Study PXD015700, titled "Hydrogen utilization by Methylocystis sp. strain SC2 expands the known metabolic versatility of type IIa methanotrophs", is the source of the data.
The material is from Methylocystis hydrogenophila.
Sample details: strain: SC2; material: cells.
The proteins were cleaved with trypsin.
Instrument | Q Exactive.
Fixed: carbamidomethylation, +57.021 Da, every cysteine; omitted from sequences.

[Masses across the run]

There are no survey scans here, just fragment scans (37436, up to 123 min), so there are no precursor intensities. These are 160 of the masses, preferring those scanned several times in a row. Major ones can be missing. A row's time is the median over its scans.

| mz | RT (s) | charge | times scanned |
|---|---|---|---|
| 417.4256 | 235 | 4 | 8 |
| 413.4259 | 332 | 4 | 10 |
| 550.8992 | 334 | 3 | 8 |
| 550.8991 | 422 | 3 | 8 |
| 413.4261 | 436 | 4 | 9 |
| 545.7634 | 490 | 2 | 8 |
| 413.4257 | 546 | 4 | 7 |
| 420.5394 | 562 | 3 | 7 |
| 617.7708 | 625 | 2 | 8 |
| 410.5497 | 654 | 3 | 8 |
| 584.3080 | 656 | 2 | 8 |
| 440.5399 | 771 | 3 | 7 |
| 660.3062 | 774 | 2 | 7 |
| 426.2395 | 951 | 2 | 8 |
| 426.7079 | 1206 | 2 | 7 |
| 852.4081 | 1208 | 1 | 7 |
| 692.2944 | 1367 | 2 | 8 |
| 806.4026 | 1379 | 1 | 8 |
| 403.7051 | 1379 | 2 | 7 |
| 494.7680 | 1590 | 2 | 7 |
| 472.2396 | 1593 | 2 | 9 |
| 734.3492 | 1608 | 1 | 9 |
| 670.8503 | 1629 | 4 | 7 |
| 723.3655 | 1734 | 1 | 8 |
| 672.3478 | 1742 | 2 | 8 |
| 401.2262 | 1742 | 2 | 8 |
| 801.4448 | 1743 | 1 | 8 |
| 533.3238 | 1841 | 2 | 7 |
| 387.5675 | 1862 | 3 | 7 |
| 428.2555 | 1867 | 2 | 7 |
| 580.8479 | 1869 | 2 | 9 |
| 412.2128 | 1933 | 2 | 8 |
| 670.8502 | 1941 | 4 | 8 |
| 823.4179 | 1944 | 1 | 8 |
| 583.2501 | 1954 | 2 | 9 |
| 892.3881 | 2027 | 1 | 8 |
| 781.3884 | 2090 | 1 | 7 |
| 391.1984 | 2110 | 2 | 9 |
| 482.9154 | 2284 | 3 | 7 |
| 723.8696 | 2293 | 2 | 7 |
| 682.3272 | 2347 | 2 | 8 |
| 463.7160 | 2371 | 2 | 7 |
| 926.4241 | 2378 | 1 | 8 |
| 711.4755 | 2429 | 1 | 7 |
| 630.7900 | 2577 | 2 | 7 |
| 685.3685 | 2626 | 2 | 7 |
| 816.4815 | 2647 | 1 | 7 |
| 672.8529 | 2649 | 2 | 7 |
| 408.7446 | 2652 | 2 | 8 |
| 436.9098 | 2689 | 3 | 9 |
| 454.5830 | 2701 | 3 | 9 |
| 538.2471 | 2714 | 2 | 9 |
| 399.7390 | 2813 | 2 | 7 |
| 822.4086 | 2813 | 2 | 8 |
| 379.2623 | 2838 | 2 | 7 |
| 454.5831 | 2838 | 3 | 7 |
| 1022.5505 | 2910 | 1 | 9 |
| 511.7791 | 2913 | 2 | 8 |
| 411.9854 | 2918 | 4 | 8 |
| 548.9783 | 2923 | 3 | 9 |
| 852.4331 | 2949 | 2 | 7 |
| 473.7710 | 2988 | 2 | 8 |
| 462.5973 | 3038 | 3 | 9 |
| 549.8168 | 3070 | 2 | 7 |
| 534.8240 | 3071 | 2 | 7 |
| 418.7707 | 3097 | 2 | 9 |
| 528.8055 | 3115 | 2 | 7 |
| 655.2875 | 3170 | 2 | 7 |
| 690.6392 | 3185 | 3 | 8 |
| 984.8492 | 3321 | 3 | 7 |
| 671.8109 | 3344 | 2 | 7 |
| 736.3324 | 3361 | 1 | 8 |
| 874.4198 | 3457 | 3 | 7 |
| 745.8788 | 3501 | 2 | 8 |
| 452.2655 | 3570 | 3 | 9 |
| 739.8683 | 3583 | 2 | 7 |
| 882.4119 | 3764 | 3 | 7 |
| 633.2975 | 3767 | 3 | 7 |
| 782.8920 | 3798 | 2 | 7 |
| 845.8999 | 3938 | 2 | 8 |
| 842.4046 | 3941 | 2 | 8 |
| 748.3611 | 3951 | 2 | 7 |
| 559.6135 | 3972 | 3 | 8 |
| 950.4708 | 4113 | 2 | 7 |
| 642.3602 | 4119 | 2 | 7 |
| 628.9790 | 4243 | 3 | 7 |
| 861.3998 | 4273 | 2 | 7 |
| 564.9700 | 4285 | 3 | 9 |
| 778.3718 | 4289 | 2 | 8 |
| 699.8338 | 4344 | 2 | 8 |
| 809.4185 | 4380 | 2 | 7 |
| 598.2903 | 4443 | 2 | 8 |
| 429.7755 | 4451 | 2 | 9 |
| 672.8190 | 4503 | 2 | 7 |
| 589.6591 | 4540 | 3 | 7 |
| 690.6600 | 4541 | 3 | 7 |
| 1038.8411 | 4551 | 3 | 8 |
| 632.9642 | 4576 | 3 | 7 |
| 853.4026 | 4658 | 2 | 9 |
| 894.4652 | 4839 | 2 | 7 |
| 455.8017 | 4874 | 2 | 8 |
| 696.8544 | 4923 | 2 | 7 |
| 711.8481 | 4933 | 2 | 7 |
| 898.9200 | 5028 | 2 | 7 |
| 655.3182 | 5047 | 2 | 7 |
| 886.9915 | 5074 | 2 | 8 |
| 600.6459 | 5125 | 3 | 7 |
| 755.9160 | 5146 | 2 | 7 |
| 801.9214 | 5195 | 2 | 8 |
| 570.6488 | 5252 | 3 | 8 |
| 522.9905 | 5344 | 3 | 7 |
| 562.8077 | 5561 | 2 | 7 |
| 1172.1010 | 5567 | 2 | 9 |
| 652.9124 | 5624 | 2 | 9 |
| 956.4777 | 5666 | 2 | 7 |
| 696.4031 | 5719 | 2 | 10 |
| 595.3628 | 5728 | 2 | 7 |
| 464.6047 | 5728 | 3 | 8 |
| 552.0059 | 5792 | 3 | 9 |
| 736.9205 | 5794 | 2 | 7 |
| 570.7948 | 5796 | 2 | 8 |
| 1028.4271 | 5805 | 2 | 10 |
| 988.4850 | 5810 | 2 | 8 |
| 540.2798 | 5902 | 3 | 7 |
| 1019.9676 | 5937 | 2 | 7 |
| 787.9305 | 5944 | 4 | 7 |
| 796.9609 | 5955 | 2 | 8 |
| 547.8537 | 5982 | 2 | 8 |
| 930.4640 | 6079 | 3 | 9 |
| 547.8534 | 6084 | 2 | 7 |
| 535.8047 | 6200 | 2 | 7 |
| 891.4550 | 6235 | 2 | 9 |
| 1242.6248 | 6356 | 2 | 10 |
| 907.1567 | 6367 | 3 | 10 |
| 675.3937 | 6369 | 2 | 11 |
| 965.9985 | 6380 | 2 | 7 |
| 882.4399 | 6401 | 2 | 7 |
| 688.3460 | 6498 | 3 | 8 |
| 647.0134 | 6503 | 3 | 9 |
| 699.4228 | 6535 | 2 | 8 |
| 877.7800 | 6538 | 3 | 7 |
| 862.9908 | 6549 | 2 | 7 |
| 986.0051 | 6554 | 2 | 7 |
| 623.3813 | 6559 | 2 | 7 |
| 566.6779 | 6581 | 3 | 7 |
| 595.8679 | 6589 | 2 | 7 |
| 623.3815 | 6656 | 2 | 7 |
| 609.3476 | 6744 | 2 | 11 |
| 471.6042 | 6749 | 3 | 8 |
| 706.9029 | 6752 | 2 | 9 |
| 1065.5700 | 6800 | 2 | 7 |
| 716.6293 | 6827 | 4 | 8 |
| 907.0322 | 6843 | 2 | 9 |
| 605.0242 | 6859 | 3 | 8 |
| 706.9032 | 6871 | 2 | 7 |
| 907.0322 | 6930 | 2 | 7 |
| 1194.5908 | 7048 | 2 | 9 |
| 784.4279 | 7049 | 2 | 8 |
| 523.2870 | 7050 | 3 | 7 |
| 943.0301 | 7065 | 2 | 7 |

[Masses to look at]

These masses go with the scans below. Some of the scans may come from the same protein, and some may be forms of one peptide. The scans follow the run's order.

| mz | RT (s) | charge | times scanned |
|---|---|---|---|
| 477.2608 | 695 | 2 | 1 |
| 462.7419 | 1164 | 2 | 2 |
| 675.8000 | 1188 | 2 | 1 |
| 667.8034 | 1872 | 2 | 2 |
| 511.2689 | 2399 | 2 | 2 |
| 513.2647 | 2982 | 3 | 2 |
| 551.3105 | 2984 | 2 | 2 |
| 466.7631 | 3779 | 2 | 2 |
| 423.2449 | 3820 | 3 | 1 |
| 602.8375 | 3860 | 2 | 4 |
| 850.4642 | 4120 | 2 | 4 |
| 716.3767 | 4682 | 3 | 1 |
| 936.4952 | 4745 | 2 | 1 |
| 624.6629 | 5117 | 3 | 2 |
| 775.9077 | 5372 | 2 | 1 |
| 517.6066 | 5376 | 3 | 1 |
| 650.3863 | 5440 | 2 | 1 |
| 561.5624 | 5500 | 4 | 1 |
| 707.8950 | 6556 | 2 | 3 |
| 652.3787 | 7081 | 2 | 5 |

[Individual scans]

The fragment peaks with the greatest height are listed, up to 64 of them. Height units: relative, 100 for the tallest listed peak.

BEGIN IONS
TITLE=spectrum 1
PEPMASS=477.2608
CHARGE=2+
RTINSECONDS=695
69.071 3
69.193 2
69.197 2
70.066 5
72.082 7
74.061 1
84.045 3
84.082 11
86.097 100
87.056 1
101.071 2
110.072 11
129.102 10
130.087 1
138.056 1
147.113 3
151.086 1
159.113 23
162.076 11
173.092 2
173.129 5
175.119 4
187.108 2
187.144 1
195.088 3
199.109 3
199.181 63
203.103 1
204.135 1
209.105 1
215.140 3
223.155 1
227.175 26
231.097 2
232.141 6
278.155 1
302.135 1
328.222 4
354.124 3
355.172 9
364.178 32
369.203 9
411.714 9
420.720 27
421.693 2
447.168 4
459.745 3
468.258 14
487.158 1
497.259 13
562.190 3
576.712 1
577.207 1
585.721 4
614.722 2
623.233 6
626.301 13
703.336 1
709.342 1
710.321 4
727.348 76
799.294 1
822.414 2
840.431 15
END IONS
Interpreted peaks: 175.119 y1 | 232.141 y2 | 369.203 y3 | 497.259 y4 | 626.301 y5 | 727.348 y6 | 364.178 y6²⁺ | 840.431 y7 | 420.720 y7²⁺ | 227.175 b2 | 328.222 b3 | 709.342 y6-H2O | 710.321 y6-NH3 | 355.172 y6-H2O²⁺ | 411.714 y7-H2O²⁺ | 199.181 a2 | 468.258 parent-H2O²⁺ | 187.144 int LT-CO | 195.088 int HG | 203.103 int TE-CO | 215.140 int LT | 231.097 int TE | 74.061 Imm-T | 84.045 Imm-E-H2O | 86.097 Imm-L/I | 101.071 Imm-Q | 110.072 Imm-H
Candidate: ILTEQHGR
Probability correct: 99%
Alternatives: none

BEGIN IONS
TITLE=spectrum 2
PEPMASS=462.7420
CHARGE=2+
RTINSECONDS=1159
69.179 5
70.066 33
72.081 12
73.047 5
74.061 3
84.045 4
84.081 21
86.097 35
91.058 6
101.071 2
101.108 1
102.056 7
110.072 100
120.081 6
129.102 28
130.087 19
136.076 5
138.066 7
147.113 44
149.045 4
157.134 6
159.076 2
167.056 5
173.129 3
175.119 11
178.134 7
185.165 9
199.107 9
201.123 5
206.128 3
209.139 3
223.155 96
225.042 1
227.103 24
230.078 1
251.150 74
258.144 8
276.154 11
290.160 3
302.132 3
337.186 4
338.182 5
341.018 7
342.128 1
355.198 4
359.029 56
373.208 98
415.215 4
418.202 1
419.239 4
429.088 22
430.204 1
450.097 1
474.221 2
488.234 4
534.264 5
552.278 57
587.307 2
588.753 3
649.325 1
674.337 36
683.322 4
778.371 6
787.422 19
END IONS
Interpreted peaks: none
Candidate: no confident match

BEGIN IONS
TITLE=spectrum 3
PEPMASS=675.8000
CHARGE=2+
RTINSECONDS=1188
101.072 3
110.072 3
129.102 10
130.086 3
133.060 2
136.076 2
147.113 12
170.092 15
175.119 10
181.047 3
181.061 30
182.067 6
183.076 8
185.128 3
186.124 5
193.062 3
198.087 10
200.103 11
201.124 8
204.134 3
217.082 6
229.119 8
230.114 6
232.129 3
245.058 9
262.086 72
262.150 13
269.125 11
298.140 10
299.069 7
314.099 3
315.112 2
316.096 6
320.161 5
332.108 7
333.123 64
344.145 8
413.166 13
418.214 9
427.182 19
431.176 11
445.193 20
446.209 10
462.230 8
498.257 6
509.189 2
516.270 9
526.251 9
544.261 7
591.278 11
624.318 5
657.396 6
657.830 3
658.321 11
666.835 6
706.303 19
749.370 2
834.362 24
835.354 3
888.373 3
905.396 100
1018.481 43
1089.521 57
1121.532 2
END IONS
Interpreted peaks: 175.119 y1 | 262.150 y2 | 462.230 y4 | 591.278 y5 | 706.303 y6 | 834.362 y7 | 905.396 y8 | 1018.481 y9 | 1089.521 y10 | 262.086 b2 | 333.123 b3 | 446.209 b4 | 888.373 y8-NH3 | 198.087 b2-CH4SO | 245.058 b2-NH3 | 269.125 b3-CH4SO | 315.112 b3-H2O | 316.096 b3-NH3 | 418.214 a4 | 185.128 int AI | 200.103 int AQ | 217.082 int ES | 101.072 Imm-Q
Candidate: NM(ox)AIAQDEAESR
Probability correct: 99%
Alternatives: none

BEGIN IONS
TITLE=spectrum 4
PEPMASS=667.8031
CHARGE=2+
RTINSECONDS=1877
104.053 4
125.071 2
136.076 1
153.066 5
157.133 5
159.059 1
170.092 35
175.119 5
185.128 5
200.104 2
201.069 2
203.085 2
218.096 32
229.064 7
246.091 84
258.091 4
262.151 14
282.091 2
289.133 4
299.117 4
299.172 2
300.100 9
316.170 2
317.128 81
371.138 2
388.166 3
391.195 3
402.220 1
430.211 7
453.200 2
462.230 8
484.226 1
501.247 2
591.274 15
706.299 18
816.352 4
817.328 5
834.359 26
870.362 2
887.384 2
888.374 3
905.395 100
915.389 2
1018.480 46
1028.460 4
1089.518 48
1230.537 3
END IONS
Relative to scan 3, this peptide measures about 15.99 Da lighter. The peaks in common include that scan's y2, y4, y5, y6, y7, y8, y9 and y10. Shifted by that mass: scan 3's b2 to 246.091, b3 to 317.128, b4 to 430.211.
Interpreted peaks: 175.119 y1 | 262.151 y2 | 391.195 y3 | 462.230 y4 | 591.274 y5 | 706.299 y6 | 834.359 y7 | 905.395 y8 | 453.200 y8²⁺ | 1018.480 y9 | 1089.518 y10 | 246.091 b2 | 317.128 b3 | 430.211 b4 | 501.247 b5 | 816.352 y7-H2O | 817.328 y7-NH3 | 887.384 y8-H2O | 888.374 y8-NH3 | 229.064 b2-NH3 | 299.117 b3-H2O | 300.100 b3-NH3 | 484.226 b5-NH3 | 218.096 a2 | 289.133 a3 | 402.220 a4 | 157.133 int AI-CO | 185.128 int AI | 200.104 int AQ | 203.085 int MA | 316.170 int MAI | 104.053 Imm-M
Candidate: NMAIAQDEAESR
Probability correct: 99%
Alternatives: none

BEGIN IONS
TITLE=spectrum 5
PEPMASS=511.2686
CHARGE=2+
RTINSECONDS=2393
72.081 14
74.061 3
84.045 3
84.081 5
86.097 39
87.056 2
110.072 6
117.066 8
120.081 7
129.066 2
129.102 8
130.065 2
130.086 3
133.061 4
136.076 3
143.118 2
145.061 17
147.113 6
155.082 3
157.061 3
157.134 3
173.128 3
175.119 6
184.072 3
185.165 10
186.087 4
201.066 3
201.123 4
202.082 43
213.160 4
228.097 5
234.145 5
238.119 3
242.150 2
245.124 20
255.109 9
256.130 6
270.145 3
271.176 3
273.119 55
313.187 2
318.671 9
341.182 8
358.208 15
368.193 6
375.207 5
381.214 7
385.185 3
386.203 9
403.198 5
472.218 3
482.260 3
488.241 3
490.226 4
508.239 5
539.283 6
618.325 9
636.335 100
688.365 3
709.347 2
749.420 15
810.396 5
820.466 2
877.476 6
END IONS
Interpreted peaks: 147.113 y1 | 636.335 y5 | 318.671 y5²⁺ | 749.420 y6 | 877.476 y7 | 145.061 b2 | 273.119 b3 | 386.203 b4 | 129.102 y1-H2O | 130.086 y1-NH3 | 201.123 y2-NH3 | 618.325 y5-H2O | 255.109 b3-H2O | 368.193 b4-H2O | 117.066 a2 | 245.124 a3 | 358.208 a4 | 186.087 int GQ | 242.150 int QI | 84.045 Imm-Q-NH3 | 84.081 Imm-K-NH3 | 86.097 Imm-L/I | 120.081 Imm-F
Candidate: SGQIDRFAK
Probability correct: 55%
Alternatives: none

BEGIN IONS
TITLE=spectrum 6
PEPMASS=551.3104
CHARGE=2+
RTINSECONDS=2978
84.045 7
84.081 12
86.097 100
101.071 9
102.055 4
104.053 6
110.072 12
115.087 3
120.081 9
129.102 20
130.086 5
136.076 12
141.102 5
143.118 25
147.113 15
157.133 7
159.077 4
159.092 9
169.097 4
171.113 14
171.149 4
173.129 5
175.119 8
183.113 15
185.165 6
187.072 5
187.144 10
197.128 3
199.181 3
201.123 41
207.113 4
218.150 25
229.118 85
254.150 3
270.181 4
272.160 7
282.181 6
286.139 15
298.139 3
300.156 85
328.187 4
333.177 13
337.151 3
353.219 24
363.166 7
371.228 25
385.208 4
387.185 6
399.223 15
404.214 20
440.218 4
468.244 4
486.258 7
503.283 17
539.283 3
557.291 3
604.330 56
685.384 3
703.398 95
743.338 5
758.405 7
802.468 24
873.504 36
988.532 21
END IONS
Interpreted peaks: 147.113 y1 | 218.150 y2 | 333.177 y3 | 404.214 y4 | 503.283 y5 | 604.330 y6 | 703.398 y7 | 802.468 y8 | 873.504 y9 | 988.532 y10 | 229.118 b2 | 300.156 b3 | 399.223 b4 | 129.102 y1-H2O | 130.086 y1-NH3 | 387.185 y4-NH3 | 486.258 y5-NH3 | 685.384 y7-H2O | 201.123 a2 | 272.160 a3 | 371.228 a4 | 143.118 int AV-CO | 159.077 int DA-CO | 171.113 int AV | 187.072 int DA | 270.181 int AVV | 286.139 int DAV | 385.208 int DAVV | 84.081 Imm-K-NH3 | 86.097 Imm-L/I
Candidate: LDAVVTVADAK
Probability correct: 99%
Alternatives: none

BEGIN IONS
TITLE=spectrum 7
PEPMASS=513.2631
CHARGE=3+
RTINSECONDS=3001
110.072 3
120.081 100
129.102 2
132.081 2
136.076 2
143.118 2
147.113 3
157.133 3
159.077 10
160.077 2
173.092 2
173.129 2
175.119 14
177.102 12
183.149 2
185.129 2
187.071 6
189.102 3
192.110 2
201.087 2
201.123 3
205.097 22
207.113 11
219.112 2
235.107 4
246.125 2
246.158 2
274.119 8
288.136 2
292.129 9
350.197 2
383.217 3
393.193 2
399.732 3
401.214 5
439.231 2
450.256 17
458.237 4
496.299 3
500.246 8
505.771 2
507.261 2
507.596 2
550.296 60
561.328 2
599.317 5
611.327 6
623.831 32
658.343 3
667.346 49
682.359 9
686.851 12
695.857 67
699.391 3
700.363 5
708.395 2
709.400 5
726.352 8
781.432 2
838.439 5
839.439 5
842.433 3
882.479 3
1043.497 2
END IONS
Interpreted peaks: 175.119 y1 | 401.214 y3 | 699.391 y6 | 350.197 y6²⁺ | 399.732 y7²⁺ | 450.256 y8²⁺ | 550.296 y10²⁺ | 623.831 y11²⁺ | 667.346 y12²⁺ | 695.857 y13²⁺ | 205.097 b2 | 292.129 b3 | 611.327 y5-NH3 | 682.359 y6-NH3 | 781.432 y7-NH3 | 882.479 y8-NH3 | 505.771 y9-H2O²⁺ | 658.343 y12-H2O²⁺ | 686.851 y13-H2O²⁺ | 274.119 b3-H2O | 177.102 a2 | 507.261 parent-H2O³⁺ | 173.092 int AE-CO | 173.129 int TV-CO | 201.087 int AE | 201.123 int TV | 207.113 int SF-CO | 219.112 int FA | 235.107 int SF | 120.081 Imm-F | 507.596 parent-H2O³⁺ iso1
Candidate: FGSFAETVAARPER
Probability correct: 99%
Alternatives: none

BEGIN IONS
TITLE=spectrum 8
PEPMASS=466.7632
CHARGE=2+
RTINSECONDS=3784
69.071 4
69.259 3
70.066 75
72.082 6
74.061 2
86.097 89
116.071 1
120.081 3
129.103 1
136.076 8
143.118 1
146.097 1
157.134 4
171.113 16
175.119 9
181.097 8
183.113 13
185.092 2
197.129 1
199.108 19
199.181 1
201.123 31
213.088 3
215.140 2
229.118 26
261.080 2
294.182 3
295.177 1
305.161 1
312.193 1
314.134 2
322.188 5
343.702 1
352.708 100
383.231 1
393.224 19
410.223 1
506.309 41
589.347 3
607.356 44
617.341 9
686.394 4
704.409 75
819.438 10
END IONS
Interpreted peaks: 175.119 y1 | 322.188 y2 | 393.224 y3 | 506.309 y4 | 607.356 y5 | 704.409 y6 | 352.708 y6²⁺ | 819.438 y7 | 410.223 y7²⁺ | 229.118 b2 | 305.161 y2-NH3 | 589.347 y5-H2O | 295.177 y5-H2O²⁺ | 686.394 y6-H2O | 343.702 y6-H2O²⁺ | 201.123 a2 | 171.113 int PT-CO | 181.097 int PT-H2O | 185.092 int DP-CO | 197.129 int TL-H2O | 199.108 int PT | 213.088 int DP | 215.140 int TL | 294.182 int PTL-H2O | 312.193 int PTL | 314.134 int DPT | 383.231 int PTLA | 70.066 Imm-P | 74.061 Imm-T | 86.097 Imm-L/I | 120.081 Imm-F
Candidate: IDPTLAFR
Probability correct: 99%
Alternatives: none

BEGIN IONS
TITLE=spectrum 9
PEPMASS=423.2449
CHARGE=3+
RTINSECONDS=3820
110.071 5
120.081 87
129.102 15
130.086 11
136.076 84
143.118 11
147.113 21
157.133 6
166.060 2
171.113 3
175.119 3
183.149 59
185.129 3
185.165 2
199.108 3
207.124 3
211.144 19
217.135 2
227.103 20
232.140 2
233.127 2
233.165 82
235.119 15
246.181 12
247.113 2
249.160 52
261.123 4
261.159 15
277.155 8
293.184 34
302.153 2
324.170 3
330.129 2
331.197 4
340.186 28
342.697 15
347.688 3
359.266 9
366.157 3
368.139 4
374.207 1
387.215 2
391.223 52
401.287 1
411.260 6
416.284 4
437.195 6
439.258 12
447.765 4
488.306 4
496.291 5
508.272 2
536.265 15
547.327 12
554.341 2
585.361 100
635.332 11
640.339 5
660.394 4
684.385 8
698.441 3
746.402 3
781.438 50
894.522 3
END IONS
Interpreted peaks: 147.113 y1 | 246.181 y2 | 416.284 y4 | 547.327 y5 | 684.385 y6 | 342.697 y6²⁺ | 781.438 y7 | 391.223 y7²⁺ | 894.522 y8 | 447.765 y8²⁺ | 496.291 y9²⁺ | 331.197 y9³⁺ | 277.155 b2 | 374.207 b3 | 129.102 y1-H2O | 130.086 y1-NH3 | 249.160 a2 | 302.153 int MAV | 366.157 int PHM | 437.195 int PHMA | 536.265 int PHMAV | 635.332 int PHMAVV | 110.071 Imm-H | 136.076 Imm-Y
Candidate: IYPLPHMAVVK
Probability correct: 99%
Alternatives: none

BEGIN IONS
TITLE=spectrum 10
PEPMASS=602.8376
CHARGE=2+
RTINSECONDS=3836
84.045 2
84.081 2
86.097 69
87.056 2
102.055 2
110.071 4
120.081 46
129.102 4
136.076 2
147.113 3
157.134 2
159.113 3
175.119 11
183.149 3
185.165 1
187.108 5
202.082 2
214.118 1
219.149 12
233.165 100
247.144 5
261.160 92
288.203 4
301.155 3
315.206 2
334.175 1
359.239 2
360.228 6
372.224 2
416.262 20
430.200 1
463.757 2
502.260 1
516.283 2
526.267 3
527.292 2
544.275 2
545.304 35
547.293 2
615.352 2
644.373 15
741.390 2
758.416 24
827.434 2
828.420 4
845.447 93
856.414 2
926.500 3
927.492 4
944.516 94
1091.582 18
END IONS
Interpreted peaks: 175.119 y1 | 288.203 y2 | 359.239 y3 | 416.262 y4 | 545.304 y5 | 644.373 y6 | 758.416 y7 | 845.447 y8 | 944.516 y9 | 1091.582 y10 | 261.160 b2 | 360.228 b3 | 527.292 y5-H2O | 741.390 y7-NH3 | 827.434 y8-H2O | 926.500 y9-H2O | 927.492 y9-NH3 | 463.757 y9-H2O²⁺ | 544.275 b5-NH3 | 828.420 b8-H2O | 233.165 a2 | 159.113 int VS-CO | 187.108 int VS | 202.082 int SN | 214.118 int NV | 219.149 int FV-CO | 247.144 int FV | 334.175 int FVS | 84.045 Imm-E-H2O | 86.097 Imm-L/I | 87.056 Imm-N | 102.055 Imm-E | 120.081 Imm-F
Candidate: IFVSNVEGAIR
Probability correct: 99%
Alternatives: none

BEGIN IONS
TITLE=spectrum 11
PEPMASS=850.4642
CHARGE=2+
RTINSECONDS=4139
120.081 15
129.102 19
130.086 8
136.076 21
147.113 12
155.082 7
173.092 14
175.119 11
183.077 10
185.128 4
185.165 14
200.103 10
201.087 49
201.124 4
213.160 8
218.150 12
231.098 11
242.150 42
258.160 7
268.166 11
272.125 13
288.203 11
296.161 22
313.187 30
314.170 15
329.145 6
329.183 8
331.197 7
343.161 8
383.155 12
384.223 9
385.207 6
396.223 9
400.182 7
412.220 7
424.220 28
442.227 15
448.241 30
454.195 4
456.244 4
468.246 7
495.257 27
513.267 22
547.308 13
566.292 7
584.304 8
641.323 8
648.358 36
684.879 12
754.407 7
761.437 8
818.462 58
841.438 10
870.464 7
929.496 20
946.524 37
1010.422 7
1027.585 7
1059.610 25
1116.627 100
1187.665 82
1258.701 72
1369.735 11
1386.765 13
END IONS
Interpreted peaks: 147.113 y1 | 218.150 y2 | 448.241 y4 | 547.308 y5 | 648.358 y6 | 761.437 y7 | 818.462 y8 | 946.524 y9 | 1059.610 y10 | 1116.627 y11 | 1187.665 y12 | 1258.701 y13 | 1386.765 y14 | 201.087 b2 | 314.170 b3 | 442.227 b4 | 513.267 b5 | 584.304 b6 | 641.323 b7 | 754.407 b8 | 129.102 y1-H2O | 130.086 y1-NH3 | 201.124 y2-NH3 | 329.183 y3-H2O | 929.496 y9-NH3 | 1369.735 y14-NH3 | 684.879 y14-H2O²⁺ | 183.077 b2-H2O | 296.161 b3-H2O | 424.220 b4-H2O | 495.257 b5-H2O | 566.292 b6-H2O | 173.092 a2 | 185.128 int AL | 200.103 int QA | 231.098 int TE | 242.150 int LQ | 313.187 int ALQ | 384.223 int ALQA
Candidate: EALQAAGLQGITVTEAK
Probability correct: 99%
Alternatives: none

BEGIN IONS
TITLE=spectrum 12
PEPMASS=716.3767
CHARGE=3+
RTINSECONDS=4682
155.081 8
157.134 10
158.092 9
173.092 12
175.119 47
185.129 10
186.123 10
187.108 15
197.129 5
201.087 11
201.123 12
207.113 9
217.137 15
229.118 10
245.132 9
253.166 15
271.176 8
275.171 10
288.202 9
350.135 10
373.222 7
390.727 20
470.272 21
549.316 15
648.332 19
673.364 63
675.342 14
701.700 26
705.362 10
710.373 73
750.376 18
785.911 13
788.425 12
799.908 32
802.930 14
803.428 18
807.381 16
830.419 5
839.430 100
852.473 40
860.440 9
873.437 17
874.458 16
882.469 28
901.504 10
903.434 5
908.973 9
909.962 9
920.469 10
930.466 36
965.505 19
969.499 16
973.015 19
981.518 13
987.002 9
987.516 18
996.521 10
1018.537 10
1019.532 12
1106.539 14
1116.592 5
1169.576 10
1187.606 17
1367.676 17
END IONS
Interpreted peaks: none
Candidate: no reliable match

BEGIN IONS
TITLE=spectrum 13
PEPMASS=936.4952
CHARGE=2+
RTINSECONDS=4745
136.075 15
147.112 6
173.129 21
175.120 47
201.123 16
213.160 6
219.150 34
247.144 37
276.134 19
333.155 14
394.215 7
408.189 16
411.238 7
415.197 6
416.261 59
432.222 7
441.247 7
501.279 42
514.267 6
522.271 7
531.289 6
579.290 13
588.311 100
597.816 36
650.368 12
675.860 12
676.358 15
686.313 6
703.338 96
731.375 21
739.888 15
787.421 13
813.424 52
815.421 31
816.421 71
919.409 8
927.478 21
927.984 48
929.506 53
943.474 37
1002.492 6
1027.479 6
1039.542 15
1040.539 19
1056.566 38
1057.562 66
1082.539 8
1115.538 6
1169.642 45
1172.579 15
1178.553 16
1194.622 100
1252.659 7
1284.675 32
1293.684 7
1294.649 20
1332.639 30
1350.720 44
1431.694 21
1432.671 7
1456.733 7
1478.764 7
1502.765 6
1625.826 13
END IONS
Interpreted peaks: 175.120 y1 | 416.261 y3 | 531.289 y4 | 588.311 y5 | 703.338 y6 | 816.421 y7 | 929.506 y8 | 1057.562 y9 | 1194.622 y10 | 597.816 y10²⁺ | 1293.684 y11 | 1350.720 y12 | 675.860 y12²⁺ | 1478.764 y13 | 739.888 y13²⁺ | 1625.826 y14 | 813.424 y14²⁺ | 247.144 b2 | 394.215 b3 | 522.271 b4 | 579.290 b5 | 815.421 b7 | 943.474 b8 | 1056.566 b9 | 1169.642 b10 | 1284.675 b11 | 1456.733 b13 | 514.267 y4-NH3 | 686.313 y6-NH3 | 1040.539 y9-NH3 | 731.375 y13-NH3²⁺ | 1039.542 b9-NH3 | 219.150 a2 | 787.421 a7 | 927.478 parent-H2O²⁺ | 927.984 parent-NH3²⁺ | 276.134 int FQ | 333.155 int FQG | 432.222 int VFQG | 676.358 y12²⁺ iso1
Candidate: FVFQGVHQILDGDLQR
Probability correct: 99%
Alternatives: none

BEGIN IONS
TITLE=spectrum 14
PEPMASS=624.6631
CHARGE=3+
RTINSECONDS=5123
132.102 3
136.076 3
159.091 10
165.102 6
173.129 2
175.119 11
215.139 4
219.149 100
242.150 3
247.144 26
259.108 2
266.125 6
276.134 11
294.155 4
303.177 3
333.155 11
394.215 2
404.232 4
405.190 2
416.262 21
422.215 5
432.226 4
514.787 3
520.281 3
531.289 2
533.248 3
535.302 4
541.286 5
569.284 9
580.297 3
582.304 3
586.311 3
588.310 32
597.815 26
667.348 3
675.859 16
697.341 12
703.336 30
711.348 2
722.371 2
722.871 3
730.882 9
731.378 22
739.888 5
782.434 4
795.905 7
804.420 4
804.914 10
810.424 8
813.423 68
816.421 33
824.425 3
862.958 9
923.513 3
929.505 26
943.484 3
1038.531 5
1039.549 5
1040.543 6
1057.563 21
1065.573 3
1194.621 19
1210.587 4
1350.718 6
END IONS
Same neutral mass as scan 13, at another charge, but 6 min later. Shared peaks include that scan's y8, y9, y10, y10²⁺, y12, y12²⁺, y13²⁺ and y14²⁺.
Interpreted peaks: 175.119 y1 | 303.177 y2 | 416.262 y3 | 531.289 y4 | 588.310 y5 | 703.336 y6 | 816.421 y7 | 929.505 y8 | 1057.563 y9 | 1194.621 y10 | 597.815 y10²⁺ | 1350.718 y12 | 675.859 y12²⁺ | 739.888 y13²⁺ | 813.423 y14²⁺ | 862.958 y15²⁺ | 247.144 b2 | 394.215 b3 | 943.484 b8 | 1040.543 y9-NH3 | 667.348 y12-NH3²⁺ | 730.882 y13-H2O²⁺ | 731.378 y13-NH3²⁺ | 804.420 y14-H2O²⁺ | 804.914 y14-NH3²⁺ | 219.149 a2 | 242.150 int QI | 266.125 int HQ | 276.134 int FQ | 294.155 int GVH | 333.155 int FQG | 422.215 int QGVH | 432.226 int VFQG
Candidate: FVFQGVHQILDGDLQR
Probability correct: 99%
Alternatives: none

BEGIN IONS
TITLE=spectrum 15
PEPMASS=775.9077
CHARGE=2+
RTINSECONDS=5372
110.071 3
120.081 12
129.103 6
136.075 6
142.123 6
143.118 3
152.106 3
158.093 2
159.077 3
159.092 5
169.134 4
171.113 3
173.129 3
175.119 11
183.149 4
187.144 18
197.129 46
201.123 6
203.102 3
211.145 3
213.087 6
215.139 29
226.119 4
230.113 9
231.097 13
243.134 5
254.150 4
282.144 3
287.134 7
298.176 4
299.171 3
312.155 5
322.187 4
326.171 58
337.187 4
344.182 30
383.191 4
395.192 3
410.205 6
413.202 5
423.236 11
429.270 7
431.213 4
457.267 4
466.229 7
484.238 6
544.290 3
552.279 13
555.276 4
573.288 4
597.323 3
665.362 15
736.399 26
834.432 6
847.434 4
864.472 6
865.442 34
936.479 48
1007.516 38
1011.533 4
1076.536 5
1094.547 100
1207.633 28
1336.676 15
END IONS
Interpreted peaks: 175.119 y1 | 322.187 y2 | 423.236 y3 | 552.279 y4 | 665.362 y5 | 736.399 y6 | 865.442 y7 | 936.479 y8 | 1007.516 y9 | 1094.547 y10 | 1207.633 y11 | 1336.676 y12 | 215.139 b2 | 344.182 b3 | 457.267 b4 | 158.093 y1-NH3 | 847.434 y7-H2O | 1076.536 y10-H2O | 197.129 b2-H2O | 326.171 b3-H2O | 597.323 b6-H2O | 187.144 a2 | 429.270 a4 | 159.077 int SA | 173.129 int IS-CO | 201.123 int IS | 203.102 int TE-CO | 213.087 int TE-H2O | 230.113 int SAA | 231.097 int TE | 243.134 int EI | 431.213 int TEIS | 120.081 Imm-F
Candidate: LTEISAAEALETFR
Probability correct: 99%
Alternatives: none

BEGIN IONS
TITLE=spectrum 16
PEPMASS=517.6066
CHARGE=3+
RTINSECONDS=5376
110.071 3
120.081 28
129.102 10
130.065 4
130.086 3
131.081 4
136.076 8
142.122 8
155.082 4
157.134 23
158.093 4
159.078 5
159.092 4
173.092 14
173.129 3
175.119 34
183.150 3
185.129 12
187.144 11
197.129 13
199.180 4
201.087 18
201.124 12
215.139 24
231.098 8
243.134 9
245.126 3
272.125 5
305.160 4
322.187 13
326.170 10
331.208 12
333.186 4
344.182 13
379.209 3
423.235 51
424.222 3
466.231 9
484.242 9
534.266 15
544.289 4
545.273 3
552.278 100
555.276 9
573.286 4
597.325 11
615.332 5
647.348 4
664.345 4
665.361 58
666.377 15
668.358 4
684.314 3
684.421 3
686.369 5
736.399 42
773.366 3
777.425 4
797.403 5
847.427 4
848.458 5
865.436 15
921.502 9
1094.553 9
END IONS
Same neutral mass as scan 15, at another charge and at about the same time. The peaks in common include scan 15's y1, y2, y3, y4, y5, y6, y7 and y10.
Interpreted peaks: 175.119 y1 | 322.187 y2 | 423.235 y3 | 552.278 y4 | 665.361 y5 | 333.186 y5²⁺ | 736.399 y6 | 865.436 y7 | 1094.553 y10 | 215.139 b2 | 344.182 b3 | 615.332 b6 | 686.369 b7 | 158.093 y1-NH3 | 305.160 y2-NH3 | 534.266 y4-H2O | 647.348 y5-H2O | 847.427 y7-H2O | 424.222 y7-H2O²⁺ | 197.129 b2-H2O | 326.170 b3-H2O | 597.325 b6-H2O | 668.358 b7-H2O | 797.403 b8-H2O | 187.144 a2 | 131.081 int SA-CO | 157.134 int AL-CO | 159.078 int SA | 173.092 int AE-CO | 173.129 int IS-CO | 185.129 int AL | 201.087 int AE | 201.124 int IS | 231.098 int TE | 243.134 int EI | 272.125 int AAE | 120.081 Imm-F
Candidate: LTEISAAEALETFR
Probability correct: 99%
Alternatives: none

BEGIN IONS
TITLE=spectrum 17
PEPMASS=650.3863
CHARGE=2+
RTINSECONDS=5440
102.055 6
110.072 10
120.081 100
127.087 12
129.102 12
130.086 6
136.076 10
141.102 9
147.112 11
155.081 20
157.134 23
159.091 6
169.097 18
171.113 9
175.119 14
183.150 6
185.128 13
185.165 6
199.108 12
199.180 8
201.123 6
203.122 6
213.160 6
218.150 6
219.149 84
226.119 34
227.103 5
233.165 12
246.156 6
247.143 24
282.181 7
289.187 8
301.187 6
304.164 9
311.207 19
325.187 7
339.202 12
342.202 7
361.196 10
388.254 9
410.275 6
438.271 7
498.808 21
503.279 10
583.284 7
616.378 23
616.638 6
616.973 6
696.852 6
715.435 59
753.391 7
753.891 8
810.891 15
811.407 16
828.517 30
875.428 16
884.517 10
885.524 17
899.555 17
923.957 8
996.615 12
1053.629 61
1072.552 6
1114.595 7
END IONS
Interpreted peaks: 147.112 y1 | 218.150 y2 | 289.187 y3 | 388.254 y4 | 503.279 y5 | 715.435 y7 | 828.517 y8 | 899.555 y9 | 996.615 y10 | 498.808 y10²⁺ | 1053.629 y11 | 247.143 b2 | 304.164 b3 | 129.102 y1-H2O | 130.086 y1-NH3 | 201.123 y2-NH3 | 219.149 a2 | 127.087 int GP-CO | 141.102 int PA-CO | 155.081 int GP | 157.134 int AI-CO | 169.097 int PA | 171.113 int VA | 185.128 int AI | 185.165 int IV-CO | 213.160 int IV | 226.119 int GPA | 282.181 int PAI | 325.187 int VGPA | 339.202 int GPAI | 120.081 Imm-F
Candidate: FVGPAIVIDVAAK
Probability correct: 99%
Alternatives: none

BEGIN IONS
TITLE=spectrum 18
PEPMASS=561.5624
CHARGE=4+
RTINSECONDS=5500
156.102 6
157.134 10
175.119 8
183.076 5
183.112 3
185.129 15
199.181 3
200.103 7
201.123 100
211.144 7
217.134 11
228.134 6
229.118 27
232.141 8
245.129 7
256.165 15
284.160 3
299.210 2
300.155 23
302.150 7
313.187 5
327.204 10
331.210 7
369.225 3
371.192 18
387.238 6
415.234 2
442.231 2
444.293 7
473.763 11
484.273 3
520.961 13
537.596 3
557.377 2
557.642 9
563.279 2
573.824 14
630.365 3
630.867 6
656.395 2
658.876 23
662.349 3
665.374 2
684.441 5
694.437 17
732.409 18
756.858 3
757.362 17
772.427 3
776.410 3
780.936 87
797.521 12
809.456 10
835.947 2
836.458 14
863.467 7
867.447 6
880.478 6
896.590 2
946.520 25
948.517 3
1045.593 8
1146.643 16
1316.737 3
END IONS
Interpreted peaks: 175.119 y1 | 232.141 y2 | 331.210 y3 | 444.293 y4 | 557.377 y5 | 694.437 y6 | 809.456 y7 | 946.520 y8 | 473.763 y8²⁺ | 1045.593 y9 | 1146.643 y10 | 573.824 y10²⁺ | 630.365 y11²⁺ | 1316.737 y12 | 658.876 y12²⁺ | 732.409 y13²⁺ | 780.936 y14²⁺ | 520.961 y14³⁺ | 880.478 y16²⁺ | 229.118 b2 | 300.155 b3 | 371.192 b4 | 484.273 b5 | 772.427 y14-NH3²⁺ | 836.458 y15-NH3²⁺ | 201.123 a2 | 157.134 int IA-CO | 185.129 int IA | 200.103 int AQ | 217.134 int PF-CO | 245.129 int PF | 256.165 int IAA | 302.150 int PFG | 313.187 int IAQ | 327.204 int AAIA | 415.234 int PFGI
Candidate: DIAAIAQPFGITVHDHLIVGR
Probability correct: 99%
Alternatives: none

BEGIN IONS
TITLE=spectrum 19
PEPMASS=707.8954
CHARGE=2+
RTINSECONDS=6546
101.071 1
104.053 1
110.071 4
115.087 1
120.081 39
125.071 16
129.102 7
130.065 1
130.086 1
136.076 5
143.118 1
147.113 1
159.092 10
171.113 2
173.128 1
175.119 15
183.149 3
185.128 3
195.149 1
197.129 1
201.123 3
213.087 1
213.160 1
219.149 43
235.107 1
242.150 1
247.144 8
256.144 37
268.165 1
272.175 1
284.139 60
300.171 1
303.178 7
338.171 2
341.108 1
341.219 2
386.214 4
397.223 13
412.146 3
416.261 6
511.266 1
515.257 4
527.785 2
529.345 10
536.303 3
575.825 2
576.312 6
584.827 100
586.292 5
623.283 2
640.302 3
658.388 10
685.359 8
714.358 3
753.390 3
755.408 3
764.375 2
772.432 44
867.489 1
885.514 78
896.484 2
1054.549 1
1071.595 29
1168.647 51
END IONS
Interpreted peaks: none
Candidate: none found

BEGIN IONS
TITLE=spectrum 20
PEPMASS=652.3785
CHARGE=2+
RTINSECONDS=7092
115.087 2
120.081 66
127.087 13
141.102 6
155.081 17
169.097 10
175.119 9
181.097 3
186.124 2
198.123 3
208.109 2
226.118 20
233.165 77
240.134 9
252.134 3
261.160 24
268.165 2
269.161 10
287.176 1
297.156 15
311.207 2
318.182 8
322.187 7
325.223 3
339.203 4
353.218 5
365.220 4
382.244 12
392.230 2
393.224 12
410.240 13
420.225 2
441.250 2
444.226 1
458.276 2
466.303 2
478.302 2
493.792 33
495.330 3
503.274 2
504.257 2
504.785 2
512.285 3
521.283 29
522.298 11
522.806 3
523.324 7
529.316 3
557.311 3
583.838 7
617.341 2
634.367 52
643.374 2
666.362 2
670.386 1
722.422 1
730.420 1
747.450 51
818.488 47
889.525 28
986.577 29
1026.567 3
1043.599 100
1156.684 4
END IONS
Interpreted peaks: 175.119 y1 | 322.187 y2 | 393.224 y3 | 521.283 y4 | 634.367 y5 | 747.450 y6 | 818.488 y7 | 889.525 y8 | 986.577 y9 | 493.792 y9²⁺ | 1043.599 y10 | 522.298 y10²⁺ | 1156.684 y11 | 261.160 b2 | 318.182 b3 | 557.311 b6 | 670.386 b7 | 503.274 y4-H2O | 504.257 y4-NH3 | 617.341 y5-NH3 | 730.420 y6-NH3 | 1026.567 y10-NH3 | 233.165 a2 | 529.316 a6 | 643.374 parent-H2O²⁺ | 127.087 int GP-CO | 141.102 int PA-CO | 155.081 int GP | 169.097 int PA | 226.118 int GPA | 240.134 int PAA | 268.165 int LGP | 297.156 int GPAA | 339.203 int LGPA | 353.218 int PAAL | 466.303 int PAALL | 120.081 Imm-F
Candidate: FLGPAALLQAFR
Probability correct: 99%
Alternatives: none

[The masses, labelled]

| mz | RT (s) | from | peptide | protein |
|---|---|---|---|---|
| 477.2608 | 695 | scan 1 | ILTEQHGR | GTP-binding protein (A0ABX6EDC7) |
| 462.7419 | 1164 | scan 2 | not assigned | - |
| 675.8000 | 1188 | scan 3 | NM(ox)AIAQDEAESR | Succinate dehydrogenase iron-sulfur subunit (A0A3G8M2K5) |
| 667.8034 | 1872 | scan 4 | NMAIAQDEAESR | Succinate dehydrogenase iron-sulfur subunit (A0A3G8M2K5) |
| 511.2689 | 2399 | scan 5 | SGQIDRFAK (uncertain) | a variant or close relative of Aminopeptidase P family protein (A0A3G8M2Y8), if the peptide is right |
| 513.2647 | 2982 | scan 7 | FGSFAETVAARPER | JAB domain-containing protein (A0A3G8M158) |
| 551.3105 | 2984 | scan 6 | LDAVVTVADAK | GTP-binding protein (A0ABX6EDC7) |
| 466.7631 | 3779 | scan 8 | IDPTLAFR | Succinate dehydrogenase iron-sulfur subunit (A0A3G8M2K5) |
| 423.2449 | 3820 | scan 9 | IYPLPHMAVVK | Succinate dehydrogenase iron-sulfur subunit (A0A3G8M2K5) |
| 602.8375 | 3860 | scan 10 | IFVSNVEGAIR | Nitrogen regulatory protein P-II (A0A3G8M591) |
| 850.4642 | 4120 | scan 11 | EALQAAGLQGITVTEAK | Nitrogen regulatory protein P-II (A0A3G8M591) |
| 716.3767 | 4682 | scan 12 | not assigned | - |
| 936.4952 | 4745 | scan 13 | FVFQGVHQILDGDLQR | GTP-binding protein (A0ABX6EDC7) |
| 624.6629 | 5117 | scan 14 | FVFQGVHQILDGDLQR | GTP-binding protein (A0ABX6EDC7) |
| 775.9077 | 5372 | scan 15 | LTEISAAEALETFR | Aminopeptidase P family protein (A0A3G8M2Y8) |
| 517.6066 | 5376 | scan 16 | LTEISAAEALETFR | Aminopeptidase P family protein (A0A3G8M2Y8) |
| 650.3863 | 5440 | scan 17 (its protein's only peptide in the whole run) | FVGPAIVIDVAAK | Cyclase family protein (A0A3G8M7L4) (rests on one peptide) |
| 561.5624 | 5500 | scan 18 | DIAAIAQPFGITVHDHLIVGR | JAB domain-containing protein (A0A3G8M158) |
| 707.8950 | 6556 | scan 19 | not assigned | - |
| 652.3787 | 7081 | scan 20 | FLGPAALLQAFR | Succinate dehydrogenase iron-sulfur subunit (A0A3G8M2K5) |

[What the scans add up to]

- Scans 1, 6, 13 and 14: 3 peptides of GTP-binding protein (F7D13_01950, A0ABX6EDC7, Methylocystis rosea). These scans cover residues 25-32, 120-130 and 323-338 of its 382 residues.
- Scans 3, 4, 8, 9 and 20: 4 peptides of Succinate dehydrogenase iron-sulfur subunit (EHO51_03915, A0A3G8M2K5, Methylocystis rosea). These scans cover residues 70-77, 113-123, 189-200 and 251-262 of its 262 residues.
- Scans 7 and 18: 2 peptides of JAB domain-containing protein (EHO51_00785, A0A3G8M158, Methylocystis rosea). These scans cover residues 71-84 and 209-229 of its 241 residues.
- Scans 10 and 11: 2 peptides of Nitrogen regulatory protein P-II (EHO51_09285, A0A3G8M591, Methylocystis rosea). These scans cover residues 18-34 and 91-101 of its 112 residues.